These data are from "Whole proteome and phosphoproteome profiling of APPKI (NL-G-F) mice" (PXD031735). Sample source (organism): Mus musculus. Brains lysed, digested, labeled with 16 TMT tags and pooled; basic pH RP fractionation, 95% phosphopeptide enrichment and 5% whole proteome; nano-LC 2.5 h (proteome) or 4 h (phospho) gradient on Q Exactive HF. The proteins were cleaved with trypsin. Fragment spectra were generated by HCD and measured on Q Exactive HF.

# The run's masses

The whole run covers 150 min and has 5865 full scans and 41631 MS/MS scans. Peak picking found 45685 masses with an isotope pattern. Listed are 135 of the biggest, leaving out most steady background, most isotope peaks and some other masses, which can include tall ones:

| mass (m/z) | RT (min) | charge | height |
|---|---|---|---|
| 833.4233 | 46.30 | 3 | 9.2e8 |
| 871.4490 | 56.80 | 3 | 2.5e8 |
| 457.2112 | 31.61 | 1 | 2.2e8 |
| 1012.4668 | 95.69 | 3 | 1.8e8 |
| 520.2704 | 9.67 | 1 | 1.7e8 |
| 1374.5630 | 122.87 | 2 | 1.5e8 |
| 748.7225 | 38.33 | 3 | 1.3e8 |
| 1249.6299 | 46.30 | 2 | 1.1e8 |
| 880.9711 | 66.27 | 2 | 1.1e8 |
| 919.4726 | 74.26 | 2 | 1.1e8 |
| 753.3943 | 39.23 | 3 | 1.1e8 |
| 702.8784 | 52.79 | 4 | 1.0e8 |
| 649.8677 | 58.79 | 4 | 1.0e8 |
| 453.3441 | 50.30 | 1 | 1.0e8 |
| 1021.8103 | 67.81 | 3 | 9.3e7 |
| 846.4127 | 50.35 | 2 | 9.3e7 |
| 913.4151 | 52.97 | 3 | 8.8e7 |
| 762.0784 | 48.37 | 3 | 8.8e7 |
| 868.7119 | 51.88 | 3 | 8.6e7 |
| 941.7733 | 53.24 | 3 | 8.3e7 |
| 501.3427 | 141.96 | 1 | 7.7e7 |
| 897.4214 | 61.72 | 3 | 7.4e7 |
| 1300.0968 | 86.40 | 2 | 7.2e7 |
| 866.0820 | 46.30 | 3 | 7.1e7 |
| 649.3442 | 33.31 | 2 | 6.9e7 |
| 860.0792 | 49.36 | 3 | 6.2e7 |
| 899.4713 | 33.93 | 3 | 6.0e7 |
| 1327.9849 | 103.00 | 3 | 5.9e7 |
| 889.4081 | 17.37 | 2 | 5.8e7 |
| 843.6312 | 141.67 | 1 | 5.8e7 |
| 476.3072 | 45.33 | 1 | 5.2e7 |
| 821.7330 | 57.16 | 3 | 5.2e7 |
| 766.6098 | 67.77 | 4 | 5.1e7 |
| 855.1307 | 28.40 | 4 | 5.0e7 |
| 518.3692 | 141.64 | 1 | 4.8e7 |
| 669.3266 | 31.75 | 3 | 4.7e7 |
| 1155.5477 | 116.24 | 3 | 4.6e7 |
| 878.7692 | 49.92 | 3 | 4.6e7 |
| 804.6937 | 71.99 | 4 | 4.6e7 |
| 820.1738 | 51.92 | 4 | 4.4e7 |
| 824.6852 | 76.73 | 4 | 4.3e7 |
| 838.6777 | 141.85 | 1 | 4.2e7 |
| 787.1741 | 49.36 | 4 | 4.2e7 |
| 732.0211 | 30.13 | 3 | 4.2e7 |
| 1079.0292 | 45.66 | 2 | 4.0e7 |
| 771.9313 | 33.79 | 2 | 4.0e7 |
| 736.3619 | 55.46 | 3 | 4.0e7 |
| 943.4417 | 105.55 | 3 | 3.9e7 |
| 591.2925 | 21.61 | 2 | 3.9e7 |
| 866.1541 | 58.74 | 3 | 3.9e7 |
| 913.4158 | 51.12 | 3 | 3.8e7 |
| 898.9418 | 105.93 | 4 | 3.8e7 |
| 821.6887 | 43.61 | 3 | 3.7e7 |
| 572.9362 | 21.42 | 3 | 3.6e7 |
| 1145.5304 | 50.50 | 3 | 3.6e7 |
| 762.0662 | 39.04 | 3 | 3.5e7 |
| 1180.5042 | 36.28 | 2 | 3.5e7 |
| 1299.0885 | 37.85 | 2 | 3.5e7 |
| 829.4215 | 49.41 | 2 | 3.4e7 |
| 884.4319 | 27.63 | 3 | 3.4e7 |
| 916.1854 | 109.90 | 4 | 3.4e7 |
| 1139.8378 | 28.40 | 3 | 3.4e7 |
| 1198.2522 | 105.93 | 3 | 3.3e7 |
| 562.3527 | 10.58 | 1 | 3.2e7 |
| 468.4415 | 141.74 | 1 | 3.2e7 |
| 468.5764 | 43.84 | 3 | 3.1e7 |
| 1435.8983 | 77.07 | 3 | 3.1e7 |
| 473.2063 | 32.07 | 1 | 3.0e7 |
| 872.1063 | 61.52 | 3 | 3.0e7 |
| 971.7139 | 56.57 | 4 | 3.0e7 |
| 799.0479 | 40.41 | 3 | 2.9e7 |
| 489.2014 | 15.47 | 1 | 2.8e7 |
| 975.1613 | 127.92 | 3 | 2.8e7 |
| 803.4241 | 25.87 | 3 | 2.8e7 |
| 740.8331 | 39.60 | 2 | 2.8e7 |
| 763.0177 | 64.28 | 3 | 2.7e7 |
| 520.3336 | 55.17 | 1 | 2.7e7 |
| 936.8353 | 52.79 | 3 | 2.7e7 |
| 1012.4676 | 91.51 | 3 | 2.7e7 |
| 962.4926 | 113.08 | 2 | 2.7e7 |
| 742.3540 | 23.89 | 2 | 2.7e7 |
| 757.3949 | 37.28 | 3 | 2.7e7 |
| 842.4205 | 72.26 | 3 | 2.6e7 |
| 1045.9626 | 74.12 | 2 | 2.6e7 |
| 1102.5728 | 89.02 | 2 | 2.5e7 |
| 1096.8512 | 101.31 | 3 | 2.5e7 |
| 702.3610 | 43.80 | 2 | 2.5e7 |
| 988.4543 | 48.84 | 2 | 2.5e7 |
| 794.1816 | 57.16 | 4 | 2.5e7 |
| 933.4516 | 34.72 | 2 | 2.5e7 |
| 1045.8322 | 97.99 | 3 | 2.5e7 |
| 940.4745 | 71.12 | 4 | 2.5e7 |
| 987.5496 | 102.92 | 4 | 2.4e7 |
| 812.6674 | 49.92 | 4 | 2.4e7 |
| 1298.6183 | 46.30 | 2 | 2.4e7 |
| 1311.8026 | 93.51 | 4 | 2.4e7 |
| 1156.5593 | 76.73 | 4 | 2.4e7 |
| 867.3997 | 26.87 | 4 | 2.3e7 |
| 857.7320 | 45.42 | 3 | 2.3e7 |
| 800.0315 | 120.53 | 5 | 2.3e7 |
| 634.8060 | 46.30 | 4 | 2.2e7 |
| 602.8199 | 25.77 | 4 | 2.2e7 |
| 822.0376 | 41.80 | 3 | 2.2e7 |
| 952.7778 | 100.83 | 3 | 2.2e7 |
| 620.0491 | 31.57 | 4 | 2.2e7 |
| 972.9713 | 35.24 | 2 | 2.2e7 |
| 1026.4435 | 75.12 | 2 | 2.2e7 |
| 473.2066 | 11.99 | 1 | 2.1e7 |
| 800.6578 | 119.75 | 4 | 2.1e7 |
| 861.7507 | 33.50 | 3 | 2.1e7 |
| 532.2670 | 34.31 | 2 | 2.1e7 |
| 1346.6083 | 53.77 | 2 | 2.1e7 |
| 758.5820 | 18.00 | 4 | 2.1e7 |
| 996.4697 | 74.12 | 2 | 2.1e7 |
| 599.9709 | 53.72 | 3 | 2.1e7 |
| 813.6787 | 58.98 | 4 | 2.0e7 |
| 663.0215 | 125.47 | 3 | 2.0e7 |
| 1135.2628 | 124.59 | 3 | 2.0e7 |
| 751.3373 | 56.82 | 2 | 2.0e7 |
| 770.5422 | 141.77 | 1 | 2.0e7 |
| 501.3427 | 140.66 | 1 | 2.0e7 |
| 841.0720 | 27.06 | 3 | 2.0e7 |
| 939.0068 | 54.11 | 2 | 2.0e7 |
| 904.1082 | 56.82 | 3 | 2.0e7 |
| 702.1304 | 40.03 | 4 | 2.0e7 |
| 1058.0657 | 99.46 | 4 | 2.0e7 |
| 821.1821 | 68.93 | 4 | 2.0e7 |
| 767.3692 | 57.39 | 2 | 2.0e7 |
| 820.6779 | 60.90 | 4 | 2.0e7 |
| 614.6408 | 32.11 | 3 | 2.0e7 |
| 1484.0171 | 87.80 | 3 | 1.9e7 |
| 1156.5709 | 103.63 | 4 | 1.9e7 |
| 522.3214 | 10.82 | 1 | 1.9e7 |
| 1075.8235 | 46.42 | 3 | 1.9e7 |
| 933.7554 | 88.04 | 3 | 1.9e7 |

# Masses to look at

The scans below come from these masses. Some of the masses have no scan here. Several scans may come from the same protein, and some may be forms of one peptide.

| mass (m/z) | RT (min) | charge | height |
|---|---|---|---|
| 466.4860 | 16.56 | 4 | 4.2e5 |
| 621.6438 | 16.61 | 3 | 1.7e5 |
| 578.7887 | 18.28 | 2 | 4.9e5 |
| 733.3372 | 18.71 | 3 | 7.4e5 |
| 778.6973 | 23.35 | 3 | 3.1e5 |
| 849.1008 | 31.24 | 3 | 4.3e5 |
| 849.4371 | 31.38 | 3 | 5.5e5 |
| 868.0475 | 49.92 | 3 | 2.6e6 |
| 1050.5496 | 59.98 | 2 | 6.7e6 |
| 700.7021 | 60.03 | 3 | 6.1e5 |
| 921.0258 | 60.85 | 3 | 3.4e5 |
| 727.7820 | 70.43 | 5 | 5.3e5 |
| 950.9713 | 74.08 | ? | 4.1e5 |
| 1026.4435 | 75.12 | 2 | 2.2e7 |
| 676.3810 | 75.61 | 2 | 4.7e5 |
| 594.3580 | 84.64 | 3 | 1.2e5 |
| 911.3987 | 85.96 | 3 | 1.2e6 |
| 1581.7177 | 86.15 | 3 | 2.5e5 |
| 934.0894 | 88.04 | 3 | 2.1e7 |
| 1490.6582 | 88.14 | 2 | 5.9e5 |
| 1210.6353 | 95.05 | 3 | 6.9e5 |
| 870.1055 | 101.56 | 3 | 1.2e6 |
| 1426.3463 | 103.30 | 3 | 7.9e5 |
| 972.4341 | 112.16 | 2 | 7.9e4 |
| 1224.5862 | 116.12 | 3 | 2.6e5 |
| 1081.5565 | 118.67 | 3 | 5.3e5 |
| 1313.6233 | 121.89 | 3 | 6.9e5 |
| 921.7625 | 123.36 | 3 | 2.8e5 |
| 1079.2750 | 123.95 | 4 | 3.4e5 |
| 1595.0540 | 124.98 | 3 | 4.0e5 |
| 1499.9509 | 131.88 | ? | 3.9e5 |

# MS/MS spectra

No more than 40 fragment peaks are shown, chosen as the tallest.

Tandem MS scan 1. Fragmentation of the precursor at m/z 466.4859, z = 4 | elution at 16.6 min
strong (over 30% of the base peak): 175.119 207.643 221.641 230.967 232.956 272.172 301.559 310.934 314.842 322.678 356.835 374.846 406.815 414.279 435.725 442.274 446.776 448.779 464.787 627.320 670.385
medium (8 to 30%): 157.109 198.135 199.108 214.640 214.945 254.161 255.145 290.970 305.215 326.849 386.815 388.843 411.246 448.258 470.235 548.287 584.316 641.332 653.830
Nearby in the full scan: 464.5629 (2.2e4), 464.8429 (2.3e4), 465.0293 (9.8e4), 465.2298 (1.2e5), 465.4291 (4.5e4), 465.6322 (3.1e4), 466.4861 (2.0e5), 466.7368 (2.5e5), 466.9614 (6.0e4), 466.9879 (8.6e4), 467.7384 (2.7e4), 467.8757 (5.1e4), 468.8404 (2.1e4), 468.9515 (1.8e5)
Ions assigned: 175.119 y1, 272.172 y2, 214.640 y3²⁺, 322.678 y5²⁺, 435.725 y7²⁺, 442.274 b1, 221.641 b1²⁺, 670.385 b3, 157.109 y1-H2O, 254.161 y2-H2O, 255.145 y2-NH3, 411.246 y3-NH3, 627.320 y5-NH3, 470.235 y8-H3PO4²⁺, 548.287 y9-H3PO4²⁺, 448.258 b5-H3PO4²⁺, 414.279 a1, 305.215 cleaved tag
Call: [TMTpro]-HLDRS[Phospho]PESERPR (99%)
Protein: RNA-binding protein 15 (Rbm15, Q0VBL3)

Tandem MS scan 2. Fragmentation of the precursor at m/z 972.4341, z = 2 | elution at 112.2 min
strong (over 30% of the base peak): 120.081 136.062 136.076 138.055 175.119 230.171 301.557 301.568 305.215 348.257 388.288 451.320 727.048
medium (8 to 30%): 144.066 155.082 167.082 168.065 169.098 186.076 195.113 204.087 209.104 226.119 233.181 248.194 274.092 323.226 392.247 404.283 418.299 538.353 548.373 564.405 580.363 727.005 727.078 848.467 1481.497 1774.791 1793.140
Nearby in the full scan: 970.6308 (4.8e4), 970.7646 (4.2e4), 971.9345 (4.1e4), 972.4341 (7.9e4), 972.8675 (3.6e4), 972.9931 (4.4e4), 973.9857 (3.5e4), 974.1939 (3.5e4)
Ions assigned: none made
Call: no peptide assigned

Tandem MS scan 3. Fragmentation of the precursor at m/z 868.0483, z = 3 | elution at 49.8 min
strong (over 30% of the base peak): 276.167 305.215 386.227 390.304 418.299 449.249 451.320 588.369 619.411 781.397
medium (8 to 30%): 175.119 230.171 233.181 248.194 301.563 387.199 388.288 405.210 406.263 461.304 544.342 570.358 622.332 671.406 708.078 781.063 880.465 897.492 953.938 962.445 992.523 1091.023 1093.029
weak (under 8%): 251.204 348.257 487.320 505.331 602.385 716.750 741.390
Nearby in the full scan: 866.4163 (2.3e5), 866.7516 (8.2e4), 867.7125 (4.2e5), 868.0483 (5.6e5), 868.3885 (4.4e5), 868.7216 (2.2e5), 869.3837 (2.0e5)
Ions assigned: 175.119 y1, 276.167 y2, 405.210 y3, 386.227 y6²⁺, 418.299 b1, 602.385 b3, 992.523 b7, 387.199 y3-H2O, 897.492 y8-H3PO4, 449.249 y8-H3PO4²⁺, 671.406 b4-H2O, 390.304 a1, 305.215 cleaved tag
Call: [TMTpro]-LPSSSSEM[Oxidation]GS[Phospho]QDGS[Phospho]PLRETR at M+1 (30%) / [TMTpro]-LPSS[Phospho]SSEM[Oxidation]GSQDGS[Phospho]PLRETR at M+1 (25%) / [TMTpro]-LPSSS[Phospho]SEM[Oxidation]GSQDGS[Phospho]PLRETR at M+1 (15%) / [TMTpro]-LPSSSS[Phospho]EM[Oxidation]GSQDGS[Phospho]PLRETR at M+1 (15%)
Protein: Glutathione hydrolase 7 (Ggt7, Q99JP7)

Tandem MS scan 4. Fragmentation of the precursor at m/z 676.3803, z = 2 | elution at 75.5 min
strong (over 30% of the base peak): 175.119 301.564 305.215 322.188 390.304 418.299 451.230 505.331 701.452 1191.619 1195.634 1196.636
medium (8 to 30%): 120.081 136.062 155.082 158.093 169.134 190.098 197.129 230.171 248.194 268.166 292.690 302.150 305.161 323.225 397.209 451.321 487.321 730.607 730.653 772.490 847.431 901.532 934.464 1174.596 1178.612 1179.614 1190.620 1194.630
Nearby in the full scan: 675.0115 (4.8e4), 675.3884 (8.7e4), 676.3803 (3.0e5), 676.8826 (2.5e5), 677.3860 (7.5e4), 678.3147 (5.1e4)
Ions assigned: 175.119 y1, 322.188 y2, 451.230 y3, 847.431 y7, 934.464 y8, 418.299 b1, 505.331 b2, 701.452 b4, 772.490 b5, 901.532 b6, 158.093 y1-NH3, 305.161 y2-NH3, 487.321 b2-H2O, 390.304 a1, 169.134 int. PV-CO, 197.129 int. PV, 268.166 int. PVA, 397.209 int. PVAE, 120.081 imm(F), 305.215 cleaved tag
Call: [TMTpro]-LSPVAEEFR (99%)
Protein: Apolipoprotein A-I (Apoa1, Q00623)

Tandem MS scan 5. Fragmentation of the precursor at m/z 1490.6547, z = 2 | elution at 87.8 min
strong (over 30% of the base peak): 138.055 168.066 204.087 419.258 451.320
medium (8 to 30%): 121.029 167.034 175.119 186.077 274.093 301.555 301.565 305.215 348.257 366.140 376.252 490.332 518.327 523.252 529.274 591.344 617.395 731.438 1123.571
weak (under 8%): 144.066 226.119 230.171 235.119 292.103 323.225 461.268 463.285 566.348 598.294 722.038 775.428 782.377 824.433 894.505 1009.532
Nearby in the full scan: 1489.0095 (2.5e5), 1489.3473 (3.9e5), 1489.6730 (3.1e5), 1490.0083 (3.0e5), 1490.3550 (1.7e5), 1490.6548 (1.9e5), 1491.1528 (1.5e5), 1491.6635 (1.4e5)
Ions assigned: 451.320 y1, 566.348 y2, 824.433 y4, 419.258 b1, 518.327 b2, 617.395 b3, 731.438 b4, 894.505 b5, 1009.532 b6, 1123.571 b7, 490.332 a2, 305.215 cleaved tag
Call: [TMTpro]-NVVNYDNVVDAGS[Phospho]ET[Phospho]DEEDK[TMTpro] (99%)
Protein: Zinc finger E-box-binding homeobox 2 (Zeb2, Q9R0G7)

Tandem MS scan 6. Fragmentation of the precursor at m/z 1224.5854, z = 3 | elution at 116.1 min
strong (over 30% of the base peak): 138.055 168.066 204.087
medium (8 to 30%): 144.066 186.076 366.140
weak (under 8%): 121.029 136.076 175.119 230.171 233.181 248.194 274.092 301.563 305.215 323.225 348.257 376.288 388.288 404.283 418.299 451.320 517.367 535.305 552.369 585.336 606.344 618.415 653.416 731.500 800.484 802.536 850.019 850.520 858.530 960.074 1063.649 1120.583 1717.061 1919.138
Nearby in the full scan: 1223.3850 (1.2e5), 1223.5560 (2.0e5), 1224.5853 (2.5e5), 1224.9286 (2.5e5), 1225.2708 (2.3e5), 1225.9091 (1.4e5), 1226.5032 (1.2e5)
Ions assigned: 451.320 y1, 552.369 y2, 653.416 y3, 800.484 y4, 404.283 b1, 517.367 b2, 618.415 b3, 731.500 b4, 802.536 b5, 1063.649 b7, 376.288 a1, 138.055 HexNAc fragment, 144.066 HexNAc fragment, 168.066 HexNAc-2H2O, 186.076 HexNAc-H2O, 204.087 HexNAc, 274.092 NeuAc-H2O, 366.140 HexHexNAc, 858.530 Y0²⁺, 960.074 Y1²⁺, 1919.138 Y1, 305.215 cleaved tag
Call: [TMTpro]-VLTLANFTTK[TMTpro] with an N-glycan of about 1955 Da, composition not settled, taking the precursor as the M+1 isotope peak (90%)
Protein: Thy-1 membrane glycoprotein (Thy1, P01831)

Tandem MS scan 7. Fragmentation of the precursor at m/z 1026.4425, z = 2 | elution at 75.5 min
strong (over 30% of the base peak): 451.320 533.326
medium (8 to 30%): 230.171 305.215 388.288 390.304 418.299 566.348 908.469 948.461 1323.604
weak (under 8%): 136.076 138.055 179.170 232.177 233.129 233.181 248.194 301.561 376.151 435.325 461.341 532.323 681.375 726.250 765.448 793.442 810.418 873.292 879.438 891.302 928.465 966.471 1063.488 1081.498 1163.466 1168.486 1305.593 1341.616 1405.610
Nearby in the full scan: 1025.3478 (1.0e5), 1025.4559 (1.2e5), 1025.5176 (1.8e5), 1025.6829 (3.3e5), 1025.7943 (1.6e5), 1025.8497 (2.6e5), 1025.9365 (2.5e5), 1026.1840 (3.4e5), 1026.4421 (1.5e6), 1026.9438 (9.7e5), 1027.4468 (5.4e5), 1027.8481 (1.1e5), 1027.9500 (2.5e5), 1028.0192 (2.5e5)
Ions assigned: 451.320 y1, 566.348 y2, 681.375 y3, 810.418 y4, 418.299 b1, 533.326 b2, 793.442 b4, 908.469 b5, 879.438 y5-H3PO4, 390.304 a1, 765.448 a4, 376.151 int. DPY, 136.076 imm(Y), 305.215 cleaved tag
Call: [TMTpro]-LDPYDS[Phospho]S[Phospho]EDDK[TMTpro] (90%) / [TMTpro]-LDPY[Phospho]DSS[Phospho]EDDK[TMTpro] (5%)
Protein: Septin-4 (Septin4, P28661)

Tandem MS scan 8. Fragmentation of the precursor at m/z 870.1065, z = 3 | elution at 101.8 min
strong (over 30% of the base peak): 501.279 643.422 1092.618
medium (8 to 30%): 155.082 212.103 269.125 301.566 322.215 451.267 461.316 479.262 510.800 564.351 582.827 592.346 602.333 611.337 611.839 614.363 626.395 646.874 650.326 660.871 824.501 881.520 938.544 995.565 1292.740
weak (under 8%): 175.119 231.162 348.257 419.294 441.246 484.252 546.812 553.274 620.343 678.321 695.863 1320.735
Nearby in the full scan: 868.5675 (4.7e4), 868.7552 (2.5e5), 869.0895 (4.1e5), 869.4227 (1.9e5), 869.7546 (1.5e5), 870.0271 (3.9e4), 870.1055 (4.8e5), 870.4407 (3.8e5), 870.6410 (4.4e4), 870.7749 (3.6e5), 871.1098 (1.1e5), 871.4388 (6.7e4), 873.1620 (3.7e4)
Ions assigned: 175.119 y1, 501.279 y5, 614.363 y6, 824.501 y8, 881.520 y9, 938.544 y10, 995.565 y11, 1092.618 y12, 546.812 y12²⁺, 461.316 b1, 231.162 b1²⁺, 484.252 y5-NH3, 643.422 b3-H3PO4, 322.215 b3-H3PO4²⁺, 155.082 int. PG, 212.103 int. PGG, 269.125 int. PGGG, 479.262 int. PGGGPL
Call: [TMTpro]-RLS[Phospho]PPGGSGS[Phospho]GVPGGGPLLPTAGR (45%) / [TMTpro]-RLS[Phospho]PPGGS[Phospho]GSGVPGGGPLLPTAGR (40%)
Protein: Neuroligin-2 (Nlgn2, Q69ZK9)

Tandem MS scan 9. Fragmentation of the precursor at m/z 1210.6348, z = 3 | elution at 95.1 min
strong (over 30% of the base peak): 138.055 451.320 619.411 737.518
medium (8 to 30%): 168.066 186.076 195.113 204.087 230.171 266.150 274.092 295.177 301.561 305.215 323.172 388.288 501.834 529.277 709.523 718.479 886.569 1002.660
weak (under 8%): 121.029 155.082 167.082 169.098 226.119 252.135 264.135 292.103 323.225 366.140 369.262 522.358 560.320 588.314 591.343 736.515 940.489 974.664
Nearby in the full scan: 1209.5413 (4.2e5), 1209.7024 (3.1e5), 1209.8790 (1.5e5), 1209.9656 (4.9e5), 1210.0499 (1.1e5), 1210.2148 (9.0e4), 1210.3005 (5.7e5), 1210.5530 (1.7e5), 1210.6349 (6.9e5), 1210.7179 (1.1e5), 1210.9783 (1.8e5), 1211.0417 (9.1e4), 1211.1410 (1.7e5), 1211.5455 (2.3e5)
Ions assigned: 451.320 y1, 522.358 y2, 619.411 y3, 718.479 y4, 886.569 y6, 737.518 b1, 369.262 b1²⁺, 1002.660 b4, 501.834 b4²⁺, 709.523 a1, 974.664 a4, 169.098 int. PA, 195.113 int. PP, 266.150 int. PPA, 305.215 cleaved tag
Call: [TMTpro]-K[TMTpro]PPAPPS[Phospho]PVQSQSPSTNWS[Phospho]PAVPAK[TMTpro] at M+2 (25%) / [TMTpro]-K[TMTpro]PPAPPS[Phospho]PVQSQS[Phospho]PSTNWSPAVPAK[TMTpro] at M+2 (15%) / [TMTpro]-K[TMTpro]PPAPPSPVQSQS[Phospho]PSTNWS[Phospho]PAVPAK[TMTpro] at M+2 (15%)
Protein: Serine/arginine repetitive matrix protein 1 (Srrm1, Q52KI8), if the peptide is right

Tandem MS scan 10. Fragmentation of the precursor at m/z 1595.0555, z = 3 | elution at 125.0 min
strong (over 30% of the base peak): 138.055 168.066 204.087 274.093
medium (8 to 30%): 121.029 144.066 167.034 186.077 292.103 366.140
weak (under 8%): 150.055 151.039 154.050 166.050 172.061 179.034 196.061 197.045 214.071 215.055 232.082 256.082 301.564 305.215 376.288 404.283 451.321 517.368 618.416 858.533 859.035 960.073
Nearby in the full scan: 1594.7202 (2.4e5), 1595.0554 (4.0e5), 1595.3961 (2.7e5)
Ions assigned: 451.321 y1, 404.283 b1, 517.368 b2, 618.416 b3, 376.288 a1, 138.055 HexNAc fragment, 144.066 HexNAc fragment, 168.066 HexNAc-2H2O, 186.077 HexNAc-H2O, 204.087 HexNAc, 274.093 NeuAc-H2O, 292.103 NeuAc, 366.140 HexHexNAc, 858.533 Y0²⁺, 960.073 Y1²⁺, 305.215 cleaved tag, 859.035 Y0²⁺ 13C
Call: [TMTpro]-VLTLANFTTK[TMTpro], glycosylated (about 3065 Da of glycan, composition uncertain), taking the precursor as the M+2 isotope peak (90%)
Protein: Thy-1 membrane glycoprotein (Thy1, P01831)

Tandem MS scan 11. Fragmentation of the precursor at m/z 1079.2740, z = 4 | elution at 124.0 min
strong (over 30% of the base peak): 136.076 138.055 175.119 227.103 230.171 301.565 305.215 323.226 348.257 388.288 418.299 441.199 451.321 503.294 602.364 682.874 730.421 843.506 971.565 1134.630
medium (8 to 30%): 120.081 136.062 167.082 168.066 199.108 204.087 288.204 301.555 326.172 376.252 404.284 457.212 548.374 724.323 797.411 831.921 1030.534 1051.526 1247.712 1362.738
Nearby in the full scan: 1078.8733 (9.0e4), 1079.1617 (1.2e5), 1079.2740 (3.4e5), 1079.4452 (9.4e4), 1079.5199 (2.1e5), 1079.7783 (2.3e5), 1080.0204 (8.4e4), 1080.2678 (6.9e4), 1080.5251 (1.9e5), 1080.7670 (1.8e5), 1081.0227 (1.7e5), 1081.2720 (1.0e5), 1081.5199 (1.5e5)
Ions assigned: 175.119 y1, 288.204 y2, 503.294 y4, 602.364 y5, 730.421 y6, 843.506 y7, 971.565 y8, 1134.630 y9, 1247.712 y10, 1362.738 y11, 682.874 b7-H3PO4²⁺, 797.411 b10-H3PO4²⁺, 326.172 int. PEV, 441.199 int. PEVD, 136.076 imm(Y), 305.215 cleaved tag
Call: [TMTpro]-RK[TMTpro]GS[Phospho]DDDGGDS[Phospho]PVQDIDTPEVDLYQLQVNTLR (70%) / [TMTpro]-RK[TMTpro]GS[Phospho]DDDGGDSPVQDIDT[Phospho]PEVDLYQLQVNTLR (15%)
Protein: Histone deacetylase complex subunit SAP30 (Sap30, O88574)

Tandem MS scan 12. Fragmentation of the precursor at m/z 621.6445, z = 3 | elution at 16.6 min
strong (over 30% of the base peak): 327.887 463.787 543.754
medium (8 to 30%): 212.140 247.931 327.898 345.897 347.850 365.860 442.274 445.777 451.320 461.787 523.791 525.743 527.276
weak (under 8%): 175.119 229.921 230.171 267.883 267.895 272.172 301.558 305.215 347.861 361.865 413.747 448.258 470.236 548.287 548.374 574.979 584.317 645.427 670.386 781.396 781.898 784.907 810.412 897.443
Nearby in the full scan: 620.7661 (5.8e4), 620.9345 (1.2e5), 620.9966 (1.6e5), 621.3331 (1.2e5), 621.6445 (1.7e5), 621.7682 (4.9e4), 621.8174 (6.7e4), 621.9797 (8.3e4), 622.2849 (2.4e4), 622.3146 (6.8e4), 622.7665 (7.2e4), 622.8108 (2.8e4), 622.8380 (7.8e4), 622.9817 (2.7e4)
The same neutral mass as scan 1, in a different charge state and at about the same time. The peaks in common include that scan's b1, b3, y1 and y2.
Ions assigned: 175.119 y1, 272.172 y2, 442.274 b1, 670.386 b3, 413.747 b4²⁺, 470.236 y8-H3PO4²⁺, 548.287 y9-H3PO4²⁺, 448.258 b5-H3PO4²⁺, 305.215 cleaved tag
Call: [TMTpro]-HLDRS[Phospho]PESERPR (85%) / [TMTpro]-HLDRSPES[Phospho]ERPR (5%)
Protein: RNA-binding protein 15 (Rbm15, Q0VBL3)

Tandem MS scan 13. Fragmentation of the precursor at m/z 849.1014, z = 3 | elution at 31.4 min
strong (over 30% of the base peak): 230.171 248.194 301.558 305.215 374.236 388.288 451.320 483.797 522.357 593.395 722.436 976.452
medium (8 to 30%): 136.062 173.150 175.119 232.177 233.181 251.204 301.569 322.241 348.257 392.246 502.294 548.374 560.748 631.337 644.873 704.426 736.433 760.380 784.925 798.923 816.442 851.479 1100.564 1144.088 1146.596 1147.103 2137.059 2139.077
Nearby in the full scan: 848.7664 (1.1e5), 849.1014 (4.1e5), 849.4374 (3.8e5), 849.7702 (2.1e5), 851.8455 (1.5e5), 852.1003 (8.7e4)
Ions assigned: 451.320 y1, 522.357 y2, 593.395 y3, 722.436 y4, 851.479 y5, 736.433 y8²⁺, 704.426 y4-H2O, 502.294 b2-H3PO4, 631.337 b3-H3PO4, 760.380 b4-H3PO4, 976.452 b6-H3PO4, 798.923 b9-H3PO4²⁺, 816.442 p-H3PO4³⁺, 305.215 cleaved tag
Call: [TMTpro]-S[Phospho]QEETDSTK[TMTpro]EEAAK[TMTpro] (99%)
Protein: Secretogranin-3 (Scg3, P47867)

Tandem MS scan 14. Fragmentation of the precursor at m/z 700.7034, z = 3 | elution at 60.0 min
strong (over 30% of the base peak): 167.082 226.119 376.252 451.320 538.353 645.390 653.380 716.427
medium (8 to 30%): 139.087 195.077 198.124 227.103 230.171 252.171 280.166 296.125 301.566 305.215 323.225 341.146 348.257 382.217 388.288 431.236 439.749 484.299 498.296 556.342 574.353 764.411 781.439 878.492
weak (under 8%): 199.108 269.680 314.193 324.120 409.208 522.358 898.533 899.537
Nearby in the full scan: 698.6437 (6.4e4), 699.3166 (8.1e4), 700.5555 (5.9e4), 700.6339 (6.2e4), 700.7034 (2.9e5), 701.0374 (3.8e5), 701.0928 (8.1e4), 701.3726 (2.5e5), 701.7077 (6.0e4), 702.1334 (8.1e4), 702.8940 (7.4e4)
Ions assigned: 451.320 y1, 538.353 y2, 269.680 y2²⁺, 653.380 y3, 781.439 y4, 878.492 y5, 439.749 y5²⁺, 376.252 b1, 574.353 b3, 645.390 b4, 716.427 b5, 764.411 y4-NH3, 382.217 y4-H2O²⁺, 431.236 y5-NH3²⁺, 556.342 b3-H2O, 898.533 b7-H3PO4, 348.257 a1, 198.124 int. PQ-CO, 199.108 int. PT, 226.119 int. PQ, 227.103 int. PE, 341.146 int. PQD, 305.215 cleaved tag, 899.537 b7-H3PO4 13C
Call: [TMTpro]-APTAALS[Phospho]PEPQDSK[TMTpro] (99%)
Protein: Scaffold attachment factor B1 (Safb, D3YXK2) (or a close relative)

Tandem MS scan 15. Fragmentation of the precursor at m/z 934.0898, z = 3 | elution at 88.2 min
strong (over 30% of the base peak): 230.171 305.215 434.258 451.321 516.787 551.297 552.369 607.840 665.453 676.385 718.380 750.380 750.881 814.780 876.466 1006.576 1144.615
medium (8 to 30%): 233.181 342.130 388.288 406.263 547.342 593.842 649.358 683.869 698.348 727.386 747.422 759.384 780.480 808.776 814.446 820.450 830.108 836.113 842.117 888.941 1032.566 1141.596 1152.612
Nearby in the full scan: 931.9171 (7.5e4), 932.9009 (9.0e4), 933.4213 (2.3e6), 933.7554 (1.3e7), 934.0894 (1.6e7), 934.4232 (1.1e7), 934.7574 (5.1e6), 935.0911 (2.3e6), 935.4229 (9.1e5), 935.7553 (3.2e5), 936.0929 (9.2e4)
Ions assigned: 451.321 y1, 434.258 b1, 547.342 b2, 876.466 b5, 1032.566 b6, 516.787 b6²⁺, 551.297 b7-H3PO4²⁺, 406.263 a1, 305.215 cleaved tag
Call: [TMTpro]-EIDVDRS[Phospho]GTMNSY[Phospho]EMRK[TMTpro] at M+1 (25%) / [TMTpro]-EIDVDRS[Phospho]GT[Phospho]MN[Deamidated]SYEMRK[TMTpro] (10%) / [TMTpro]-EIDVDRSGTMNS[Phospho]Y[Phospho]EMRK[TMTpro] at M+1 (5%)
Protein: Calpain-2 catalytic subunit (Capn2, O08529), if the peptide is right

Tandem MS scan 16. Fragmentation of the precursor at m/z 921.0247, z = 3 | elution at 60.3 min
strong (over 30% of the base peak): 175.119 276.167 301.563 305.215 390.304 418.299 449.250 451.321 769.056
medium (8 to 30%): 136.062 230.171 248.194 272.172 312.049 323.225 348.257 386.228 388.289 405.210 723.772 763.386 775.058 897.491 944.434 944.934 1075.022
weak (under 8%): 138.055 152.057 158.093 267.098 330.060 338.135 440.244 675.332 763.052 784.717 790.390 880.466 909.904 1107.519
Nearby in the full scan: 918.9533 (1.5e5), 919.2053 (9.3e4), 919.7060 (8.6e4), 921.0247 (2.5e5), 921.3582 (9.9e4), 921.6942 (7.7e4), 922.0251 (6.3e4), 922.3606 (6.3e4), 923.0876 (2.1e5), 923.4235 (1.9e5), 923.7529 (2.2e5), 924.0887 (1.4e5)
Ions assigned: 175.119 y1, 276.167 y2, 405.210 y3, 386.228 y6²⁺, 418.299 b1, 158.093 y1-NH3, 897.491 y8-H3PO4, 449.250 y8-H3PO4²⁺, 390.304 a1, 305.215 cleaved tag
Call: [TMTpro]-LPS[Phospho]SSS[Phospho]EM[Oxidation]GS[Phospho]QDGS[Phospho]PLRETR (10%) / [TMTpro]-LPS[Phospho]S[Phospho]SS[Phospho]EM[Oxidation]GSQDGS[Phospho]PLRETR (10%) / [TMTpro]-LPS[Phospho]SS[Phospho]S[Phospho]EM[Oxidation]GSQDGS[Phospho]PLRETR (10%) / [TMTpro]-LPS[Phospho]S[Phospho]SSEM[Oxidation]GS[Phospho]QDGS[Phospho]PLRETR (10%)
Protein: Glutathione hydrolase 7 (Ggt7, Q99JP7), if the peptide is right

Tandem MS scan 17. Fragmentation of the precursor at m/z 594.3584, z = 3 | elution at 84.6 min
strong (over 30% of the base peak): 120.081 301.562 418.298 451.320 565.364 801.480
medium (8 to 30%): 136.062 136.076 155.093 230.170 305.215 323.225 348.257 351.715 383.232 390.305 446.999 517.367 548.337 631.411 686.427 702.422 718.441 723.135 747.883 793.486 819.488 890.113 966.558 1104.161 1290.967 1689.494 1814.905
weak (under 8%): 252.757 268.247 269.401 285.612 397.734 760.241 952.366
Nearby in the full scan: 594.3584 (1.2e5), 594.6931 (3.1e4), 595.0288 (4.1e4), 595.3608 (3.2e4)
Ions assigned: 451.320 y1, 565.364 y2, 702.422 y3, 351.715 y3²⁺, 418.298 b1, 517.367 b2, 631.411 b3, 718.441 b4, 819.488 b5, 966.558 b6, 548.337 y2-NH3, 801.480 b5-H2O, 390.305 a1, 120.081 imm(F), 305.215 cleaved tag
Call: [TMTpro]-LVNSTFLHNK[TMTpro] (99%)
Protein: Synaptic vesicle glycoprotein 2A (Sv2a, Q9JIS5)

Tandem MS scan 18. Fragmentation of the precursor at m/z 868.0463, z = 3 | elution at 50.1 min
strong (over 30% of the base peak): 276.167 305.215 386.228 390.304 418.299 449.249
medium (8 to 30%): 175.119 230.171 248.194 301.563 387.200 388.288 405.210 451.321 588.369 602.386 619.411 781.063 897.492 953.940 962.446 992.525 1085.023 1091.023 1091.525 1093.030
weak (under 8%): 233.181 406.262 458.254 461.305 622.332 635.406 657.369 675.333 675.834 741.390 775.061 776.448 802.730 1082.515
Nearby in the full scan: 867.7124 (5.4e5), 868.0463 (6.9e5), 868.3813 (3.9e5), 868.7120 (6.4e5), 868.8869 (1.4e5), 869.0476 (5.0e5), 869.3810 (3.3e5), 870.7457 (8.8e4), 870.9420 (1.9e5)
Ions assigned: 175.119 y1, 276.167 y2, 405.210 y3, 386.228 y6²⁺, 418.299 b1, 602.386 b3, 776.448 b5, 992.525 b7, 387.200 y3-H2O, 657.369 y5-NH3, 897.492 y8-H3PO4, 449.249 y8-H3PO4²⁺, 390.304 a1, 305.215 cleaved tag
Call: [TMTpro]-LPSSSSEM[Oxidation]GS[Phospho]QDGS[Phospho]PLRETR at M+1 (65%) / [TMTpro]-LPSSSS[Phospho]EM[Oxidation]GSQDGS[Phospho]PLRETR at M+1 (20%)
Protein: Glutathione hydrolase 7 (Ggt7, Q99JP7), if the peptide is right

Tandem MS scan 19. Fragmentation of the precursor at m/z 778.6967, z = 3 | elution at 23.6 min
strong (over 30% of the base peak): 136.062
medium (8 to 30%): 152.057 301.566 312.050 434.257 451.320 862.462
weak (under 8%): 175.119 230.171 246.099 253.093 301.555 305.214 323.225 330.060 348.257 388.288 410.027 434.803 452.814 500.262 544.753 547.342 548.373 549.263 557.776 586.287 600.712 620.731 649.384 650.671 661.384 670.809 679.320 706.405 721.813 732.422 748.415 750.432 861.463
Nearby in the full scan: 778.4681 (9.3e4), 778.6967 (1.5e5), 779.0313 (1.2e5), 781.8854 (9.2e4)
Ions assigned: 451.320 y1, 434.257 b1, 547.342 b2, 661.384 b3, 748.415 b4, 862.462 b5, 500.262 b6²⁺, 557.776 b7²⁺, 586.287 b8²⁺, 679.320 b10²⁺, 649.384 y3-H3PO4, 750.432 y4-H3PO4, 549.263 b7-NH3²⁺, 670.809 b10-NH3²⁺, 305.214 cleaved tag
Call: [TMTpro]-ELNSNHDGADETS[Phospho]EK[TMTpro] (80%) / [TMTpro]-ELNSNHDGADET[Phospho]SEK[TMTpro] (15%)
Protein: Isoform 2 of Protein SET (Set, Q9EQU5-2)

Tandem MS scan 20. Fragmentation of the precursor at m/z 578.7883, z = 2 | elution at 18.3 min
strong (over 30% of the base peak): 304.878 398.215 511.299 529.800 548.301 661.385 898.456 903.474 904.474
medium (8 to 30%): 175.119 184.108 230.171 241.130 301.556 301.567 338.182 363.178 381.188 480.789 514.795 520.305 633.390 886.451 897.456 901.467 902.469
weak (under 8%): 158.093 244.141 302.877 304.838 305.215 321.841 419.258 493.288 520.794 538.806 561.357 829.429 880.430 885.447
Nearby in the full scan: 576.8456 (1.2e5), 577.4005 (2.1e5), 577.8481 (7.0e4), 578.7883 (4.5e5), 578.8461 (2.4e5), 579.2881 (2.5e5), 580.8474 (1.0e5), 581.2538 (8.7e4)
Ions assigned: 175.119 y1, 419.258 b2, 548.301 b3, 661.385 b4, 158.093 y1-NH3, 244.141 y2-H3PO4, 398.215 y4-H3PO4, 511.299 y5-H3PO4, 520.305 a3, 633.390 a4, 529.800 p-H3PO4²⁺, 305.215 cleaved tag
Call: [TMTpro]-GGELPGS[Phospho]R (99%)
Protein: PHD finger protein 24 (Phf24, Q80TL4)

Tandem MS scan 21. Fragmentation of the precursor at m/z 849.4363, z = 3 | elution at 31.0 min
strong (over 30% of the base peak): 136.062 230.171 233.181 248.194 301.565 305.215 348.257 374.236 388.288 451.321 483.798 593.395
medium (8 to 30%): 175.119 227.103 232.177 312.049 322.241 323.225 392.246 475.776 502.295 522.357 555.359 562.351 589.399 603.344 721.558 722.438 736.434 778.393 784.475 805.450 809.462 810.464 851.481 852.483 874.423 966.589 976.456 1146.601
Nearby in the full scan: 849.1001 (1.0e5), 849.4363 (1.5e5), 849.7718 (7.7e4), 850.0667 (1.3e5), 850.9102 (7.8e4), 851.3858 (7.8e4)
Ions assigned: 451.321 y1, 522.357 y2, 593.395 y3, 722.438 y4, 851.481 y5, 736.434 y8²⁺, 392.246 b1, 778.393 b4, 502.295 b2-H2O, 976.456 b6-H3PO4, 305.215 cleaved tag, 852.483 y5 13C
Call: [TMTpro]-SQEET[Phospho]DSTK[TMTpro]EEAAK[TMTpro] at M+1 (90%)
Protein: Secretogranin-3 (Scg3, P47867)

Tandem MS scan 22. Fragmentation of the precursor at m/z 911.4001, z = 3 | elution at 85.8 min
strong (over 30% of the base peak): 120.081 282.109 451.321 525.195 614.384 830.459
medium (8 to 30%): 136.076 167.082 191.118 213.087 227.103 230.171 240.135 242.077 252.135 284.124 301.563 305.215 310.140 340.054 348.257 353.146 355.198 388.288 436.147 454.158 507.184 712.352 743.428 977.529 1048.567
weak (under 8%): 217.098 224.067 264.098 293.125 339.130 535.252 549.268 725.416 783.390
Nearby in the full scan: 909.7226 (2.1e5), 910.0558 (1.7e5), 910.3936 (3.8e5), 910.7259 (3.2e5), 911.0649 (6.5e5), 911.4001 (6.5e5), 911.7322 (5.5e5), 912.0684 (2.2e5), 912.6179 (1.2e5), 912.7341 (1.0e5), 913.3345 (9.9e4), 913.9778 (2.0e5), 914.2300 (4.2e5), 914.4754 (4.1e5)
Ions assigned: none made
Call: unknown

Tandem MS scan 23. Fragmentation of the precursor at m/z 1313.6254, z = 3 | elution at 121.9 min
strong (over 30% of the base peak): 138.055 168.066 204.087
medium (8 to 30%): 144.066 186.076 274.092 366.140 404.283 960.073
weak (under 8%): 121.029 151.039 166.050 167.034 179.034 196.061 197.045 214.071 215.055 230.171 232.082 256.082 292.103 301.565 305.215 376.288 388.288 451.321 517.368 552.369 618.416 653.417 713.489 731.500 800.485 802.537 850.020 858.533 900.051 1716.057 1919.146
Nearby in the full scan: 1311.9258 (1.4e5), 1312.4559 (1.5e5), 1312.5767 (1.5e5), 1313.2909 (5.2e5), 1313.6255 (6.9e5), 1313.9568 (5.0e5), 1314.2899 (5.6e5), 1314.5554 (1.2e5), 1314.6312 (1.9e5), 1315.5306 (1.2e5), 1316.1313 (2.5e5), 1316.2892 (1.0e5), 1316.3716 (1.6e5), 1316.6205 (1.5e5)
Ions assigned: 451.321 y1, 552.369 y2, 653.417 y3, 800.485 y4, 404.283 b1, 517.368 b2, 618.416 b3, 731.500 b4, 802.537 b5, 713.489 b4-H2O, 376.288 a1, 138.055 HexNAc fragment, 144.066 HexNAc fragment, 168.066 HexNAc-2H2O, 186.076 HexNAc-H2O, 204.087 HexNAc, 366.140 HexHexNAc, 858.533 Y0²⁺, 960.073 Y1²⁺, 1716.057 Y0, 1919.146 Y1, 305.215 cleaved tag
Call: [TMTpro]-VLTLANFTTK[TMTpro] with an N-glycan of about 2223 Da, composition not settled (90%)
Protein: Thy-1 membrane glycoprotein (Thy1, P01831)

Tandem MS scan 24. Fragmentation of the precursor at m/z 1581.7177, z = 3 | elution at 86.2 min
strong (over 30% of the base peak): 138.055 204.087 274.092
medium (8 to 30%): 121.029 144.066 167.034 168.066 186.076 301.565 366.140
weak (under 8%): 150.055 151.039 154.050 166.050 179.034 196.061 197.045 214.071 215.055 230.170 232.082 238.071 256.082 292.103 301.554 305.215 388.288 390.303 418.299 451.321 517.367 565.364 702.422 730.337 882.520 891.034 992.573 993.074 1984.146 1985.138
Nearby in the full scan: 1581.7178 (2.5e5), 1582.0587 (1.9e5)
Ions assigned: 451.321 y1, 565.364 y2, 702.422 y3, 418.299 b1, 517.367 b2, 390.303 a1, 138.055 HexNAc fragment, 144.066 HexNAc fragment, 168.066 HexNAc-2H2O, 186.076 HexNAc-H2O, 204.087 HexNAc, 274.092 NeuAc-H2O, 292.103 NeuAc, 366.140 HexHexNAc, 891.034 Y0²⁺, 992.573 Y1²⁺, 1984.146 Y1, 305.215 cleaved tag, 993.074 Y1²⁺ 13C, 1985.138 Y1 13C
Call: [TMTpro]-LVNSTFLHNK[TMTpro] with an N-glycan of about 2961 Da, composition not settled, taking the precursor as the M+1 isotope peak (90%)
Protein: Synaptic vesicle glycoprotein 2A (Sv2a, Q9JIS5)

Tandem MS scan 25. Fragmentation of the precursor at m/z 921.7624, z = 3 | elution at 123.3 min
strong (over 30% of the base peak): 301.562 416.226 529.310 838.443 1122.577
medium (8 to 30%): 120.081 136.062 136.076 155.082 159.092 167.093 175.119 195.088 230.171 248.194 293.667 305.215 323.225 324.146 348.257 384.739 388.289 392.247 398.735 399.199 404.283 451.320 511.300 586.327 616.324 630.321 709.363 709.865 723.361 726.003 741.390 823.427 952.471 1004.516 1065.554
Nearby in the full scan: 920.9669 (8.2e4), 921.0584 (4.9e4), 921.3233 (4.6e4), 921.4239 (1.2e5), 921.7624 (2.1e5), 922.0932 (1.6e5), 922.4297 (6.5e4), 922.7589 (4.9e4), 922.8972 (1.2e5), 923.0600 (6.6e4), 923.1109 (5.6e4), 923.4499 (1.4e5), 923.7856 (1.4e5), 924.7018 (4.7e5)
Ions assigned: 175.119 y1, 416.226 y4, 529.310 y5, 741.390 y7, 838.443 y8, 392.247 b1, 399.199 y4-NH3, 511.300 y5-H2O, 823.427 b6-H3PO4, 952.471 b7-H3PO4, 1065.554 b8-H3PO4, 1122.577 b9-H3PO4, 630.321 b10-H3PO4²⁺, 723.361 b11-H3PO4²⁺, 155.082 int. PG, 167.093 int. GH-CO, 195.088 int. GH, 324.146 int. HW, 120.081 imm(F), 159.092 imm(W), 305.215 cleaved tag
Call: [TMTpro]-SFGS[Phospho]GTELGHWVTT[Phospho]PPDIPGSR at M+1 (40%) / [TMTpro]-SFGSGT[Phospho]ELGHWVTT[Phospho]PPDIPGSR at M+1 (35%) / [TMTpro]-SFGS[Phospho]GTELGHWVT[Phospho]TPPDIPGSR at M+1 (10%) / [TMTpro]-S[Phospho]FGSGTELGHWVTT[Phospho]PPDIPGSR at M+1 (5%)
Protein: Mitochondrial outer membrane protein SLC25A46 (Slc25a46, Q9CQS4)

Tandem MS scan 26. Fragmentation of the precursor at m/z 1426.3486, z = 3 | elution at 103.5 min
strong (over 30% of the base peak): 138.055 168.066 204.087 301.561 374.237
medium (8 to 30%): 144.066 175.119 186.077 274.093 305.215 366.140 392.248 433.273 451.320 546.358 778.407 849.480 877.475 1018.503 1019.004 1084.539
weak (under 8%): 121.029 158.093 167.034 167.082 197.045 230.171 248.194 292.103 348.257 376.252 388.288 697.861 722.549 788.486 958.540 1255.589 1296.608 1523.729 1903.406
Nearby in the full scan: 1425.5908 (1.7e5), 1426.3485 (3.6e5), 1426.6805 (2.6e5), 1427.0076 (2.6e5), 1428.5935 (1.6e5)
Ions assigned: 175.119 y1, 1084.539 y10, 697.861 y13²⁺, 1018.503 y20²⁺, 158.093 y1-NH3, 778.407 b5-H3PO4, 877.475 b6-H3PO4, 305.215 cleaved tag, 1019.004 y20²⁺ 13C
Call: [TMTpro]-S[Phospho]PSYGVPSAPPTLEGSAEEPFPGGGEGPRPGPSSEQLNR at M+1 (40%) / [TMTpro]-SPS[Phospho]YGVPSAPPTLEGSAEEPFPGGGEGPRPGPSSEQLNR at M+1 (20%)
Protein: Mitochondrial outer membrane protein SLC25A46 (Slc25a46, Q9CQS4), if the peptide is right

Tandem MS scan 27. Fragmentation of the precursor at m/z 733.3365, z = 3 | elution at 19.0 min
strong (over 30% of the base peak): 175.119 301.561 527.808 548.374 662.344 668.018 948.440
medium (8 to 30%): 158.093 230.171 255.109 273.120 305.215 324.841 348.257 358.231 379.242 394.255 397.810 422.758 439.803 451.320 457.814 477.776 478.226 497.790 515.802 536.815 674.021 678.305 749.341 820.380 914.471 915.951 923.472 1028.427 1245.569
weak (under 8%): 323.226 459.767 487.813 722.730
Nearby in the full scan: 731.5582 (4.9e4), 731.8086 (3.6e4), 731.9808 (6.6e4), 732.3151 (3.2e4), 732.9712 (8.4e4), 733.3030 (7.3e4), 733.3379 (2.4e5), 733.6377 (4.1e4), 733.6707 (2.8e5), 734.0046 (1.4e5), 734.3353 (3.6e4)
Ions assigned: 175.119 y1, 478.226 y4, 678.305 y6, 749.341 y7, 820.380 y8, 948.440 y10, 158.093 y1-NH3, 273.120 y2-NH3, 1245.569 y13-H3PO4, 379.242 b4-H3PO4²⁺, 305.215 cleaved tag
Call: [TMTpro]-RAS[Phospho]RS[Phospho]LDGAAAAESTDR (90%)
Protein: Protein 4.1 (Epb41, P48193)

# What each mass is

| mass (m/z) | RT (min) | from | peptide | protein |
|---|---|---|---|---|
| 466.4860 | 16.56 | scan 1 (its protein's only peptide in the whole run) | [TMTpro]-HLDRS[Phospho]PESERPR | Rbm15 (rests on one peptide) |
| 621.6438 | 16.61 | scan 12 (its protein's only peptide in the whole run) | [TMTpro]-HLDRS[Phospho]PESERPR (site uncertain) | Rbm15 (rests on one peptide) |
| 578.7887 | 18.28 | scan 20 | [TMTpro]-GGELPGS[Phospho]R | Phf24 |
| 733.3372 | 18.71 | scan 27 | [TMTpro]-RAS[Phospho]RS[Phospho]LDGAAAAESTDR | Epb41 |
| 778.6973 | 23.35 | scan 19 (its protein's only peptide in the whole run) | [TMTpro]-ELNSNHDGADETS[Phospho]EK[TMTpro] (site uncertain) | Set (rests on one peptide) |
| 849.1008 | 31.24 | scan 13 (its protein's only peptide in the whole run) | [TMTpro]-S[Phospho]QEETDSTK[TMTpro]EEAAK[TMTpro] | Scg3 (rests on one peptide) |
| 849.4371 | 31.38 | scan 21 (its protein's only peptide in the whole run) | [TMTpro]-SQEET[Phospho]DSTK[TMTpro]EEAAK[TMTpro] at M+1 | Scg3 (rests on one peptide) |
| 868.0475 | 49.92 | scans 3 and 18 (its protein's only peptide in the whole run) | [TMTpro]-LPSSSSEM[Oxidation]GS[Phospho]QDGS[Phospho]PLRETR at M+1 (uncertain) | Ggt7, if the peptide is right (rests on one peptide) |
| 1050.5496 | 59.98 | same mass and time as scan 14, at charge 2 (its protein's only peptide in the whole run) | [TMTpro]-APTAALS[Phospho]PEPQDSK[TMTpro] | Safb (or a close relative) (rests on one peptide) |
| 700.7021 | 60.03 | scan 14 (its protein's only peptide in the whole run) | [TMTpro]-APTAALS[Phospho]PEPQDSK[TMTpro] | Safb (or a close relative) (rests on one peptide) |
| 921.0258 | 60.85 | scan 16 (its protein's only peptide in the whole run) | [TMTpro]-LPS[Phospho]SSS[Phospho]EM[Oxidation]GS[Phospho]QDGS[Phospho]PLRETR (only a guess) | Ggt7, if the peptide is right (rests on one peptide) |
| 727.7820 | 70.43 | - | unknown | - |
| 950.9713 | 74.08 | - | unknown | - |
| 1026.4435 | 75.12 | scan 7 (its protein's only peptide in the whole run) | [TMTpro]-LDPYDS[Phospho]S[Phospho]EDDK[TMTpro] (site uncertain) | Septin4 (rests on one peptide) |
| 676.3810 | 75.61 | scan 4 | [TMTpro]-LSPVAEEFR | Apoa1 |
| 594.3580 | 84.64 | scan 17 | [TMTpro]-LVNSTFLHNK[TMTpro] | Sv2a |
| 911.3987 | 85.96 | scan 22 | unknown | - |
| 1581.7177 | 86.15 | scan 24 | [TMTpro]-LVNSTFLHNK[TMTpro] with an N-glycan of about 2961 Da, composition not settled, taking the precursor as the M+1 isotope peak | Sv2a |
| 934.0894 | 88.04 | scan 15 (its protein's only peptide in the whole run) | [TMTpro]-EIDVDRS[Phospho]GTMNSY[Phospho]EMRK[TMTpro] at M+1 (only a guess) | Capn2, if the peptide is right (rests on one peptide) |
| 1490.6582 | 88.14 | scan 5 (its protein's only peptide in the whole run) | [TMTpro]-NVVNYDNVVDAGS[Phospho]ET[Phospho]DEEDK[TMTpro] | Zeb2 (rests on one peptide) |
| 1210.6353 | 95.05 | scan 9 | [TMTpro]-K[TMTpro]PPAPPS[Phospho]PVQSQSPSTNWS[Phospho]PAVPAK[TMTpro] at M+2 (only a guess) | Srrm1, if the peptide is right |
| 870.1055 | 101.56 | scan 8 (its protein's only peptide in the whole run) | [TMTpro]-RLS[Phospho]PPGGSGS[Phospho]GVPGGGPLLPTAGR (site uncertain) | Nlgn2 (rests on one peptide) |
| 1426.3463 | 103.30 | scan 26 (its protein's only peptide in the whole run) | [TMTpro]-S[Phospho]PSYGVPSAPPTLEGSAEEPFPGGGEGPRPGPSSEQLNR at M+1 (only a guess) | Slc25a46, if the peptide is right (rests on one peptide) |
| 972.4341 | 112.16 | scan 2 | unknown | - |
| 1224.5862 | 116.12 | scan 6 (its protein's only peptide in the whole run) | [TMTpro]-VLTLANFTTK[TMTpro], glycosylated (about 1955 Da of glycan, composition uncertain), taking the precursor as the M+1 isotope peak | Thy1 (rests on one peptide) |
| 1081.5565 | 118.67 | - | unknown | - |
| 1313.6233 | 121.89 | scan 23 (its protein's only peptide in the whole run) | [TMTpro]-VLTLANFTTK[TMTpro] carrying about 2223 Da of N-glycan of unsettled composition | Thy1 (rests on one peptide) |
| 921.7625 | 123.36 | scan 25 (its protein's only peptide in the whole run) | [TMTpro]-SFGS[Phospho]GTELGHWVTT[Phospho]PPDIPGSR at M+1 (site uncertain) | Slc25a46 (rests on one peptide) |
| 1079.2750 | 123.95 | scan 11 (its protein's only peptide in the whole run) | [TMTpro]-RK[TMTpro]GS[Phospho]DDDGGDS[Phospho]PVQDIDTPEVDLYQLQVNTLR (site uncertain) | Sap30 (rests on one peptide) |
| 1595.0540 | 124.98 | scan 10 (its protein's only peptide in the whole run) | [TMTpro]-VLTLANFTTK[TMTpro], glycosylated (about 3065 Da of glycan, composition uncertain), taking the precursor as the M+2 isotope peak | Thy1 (rests on one peptide) |
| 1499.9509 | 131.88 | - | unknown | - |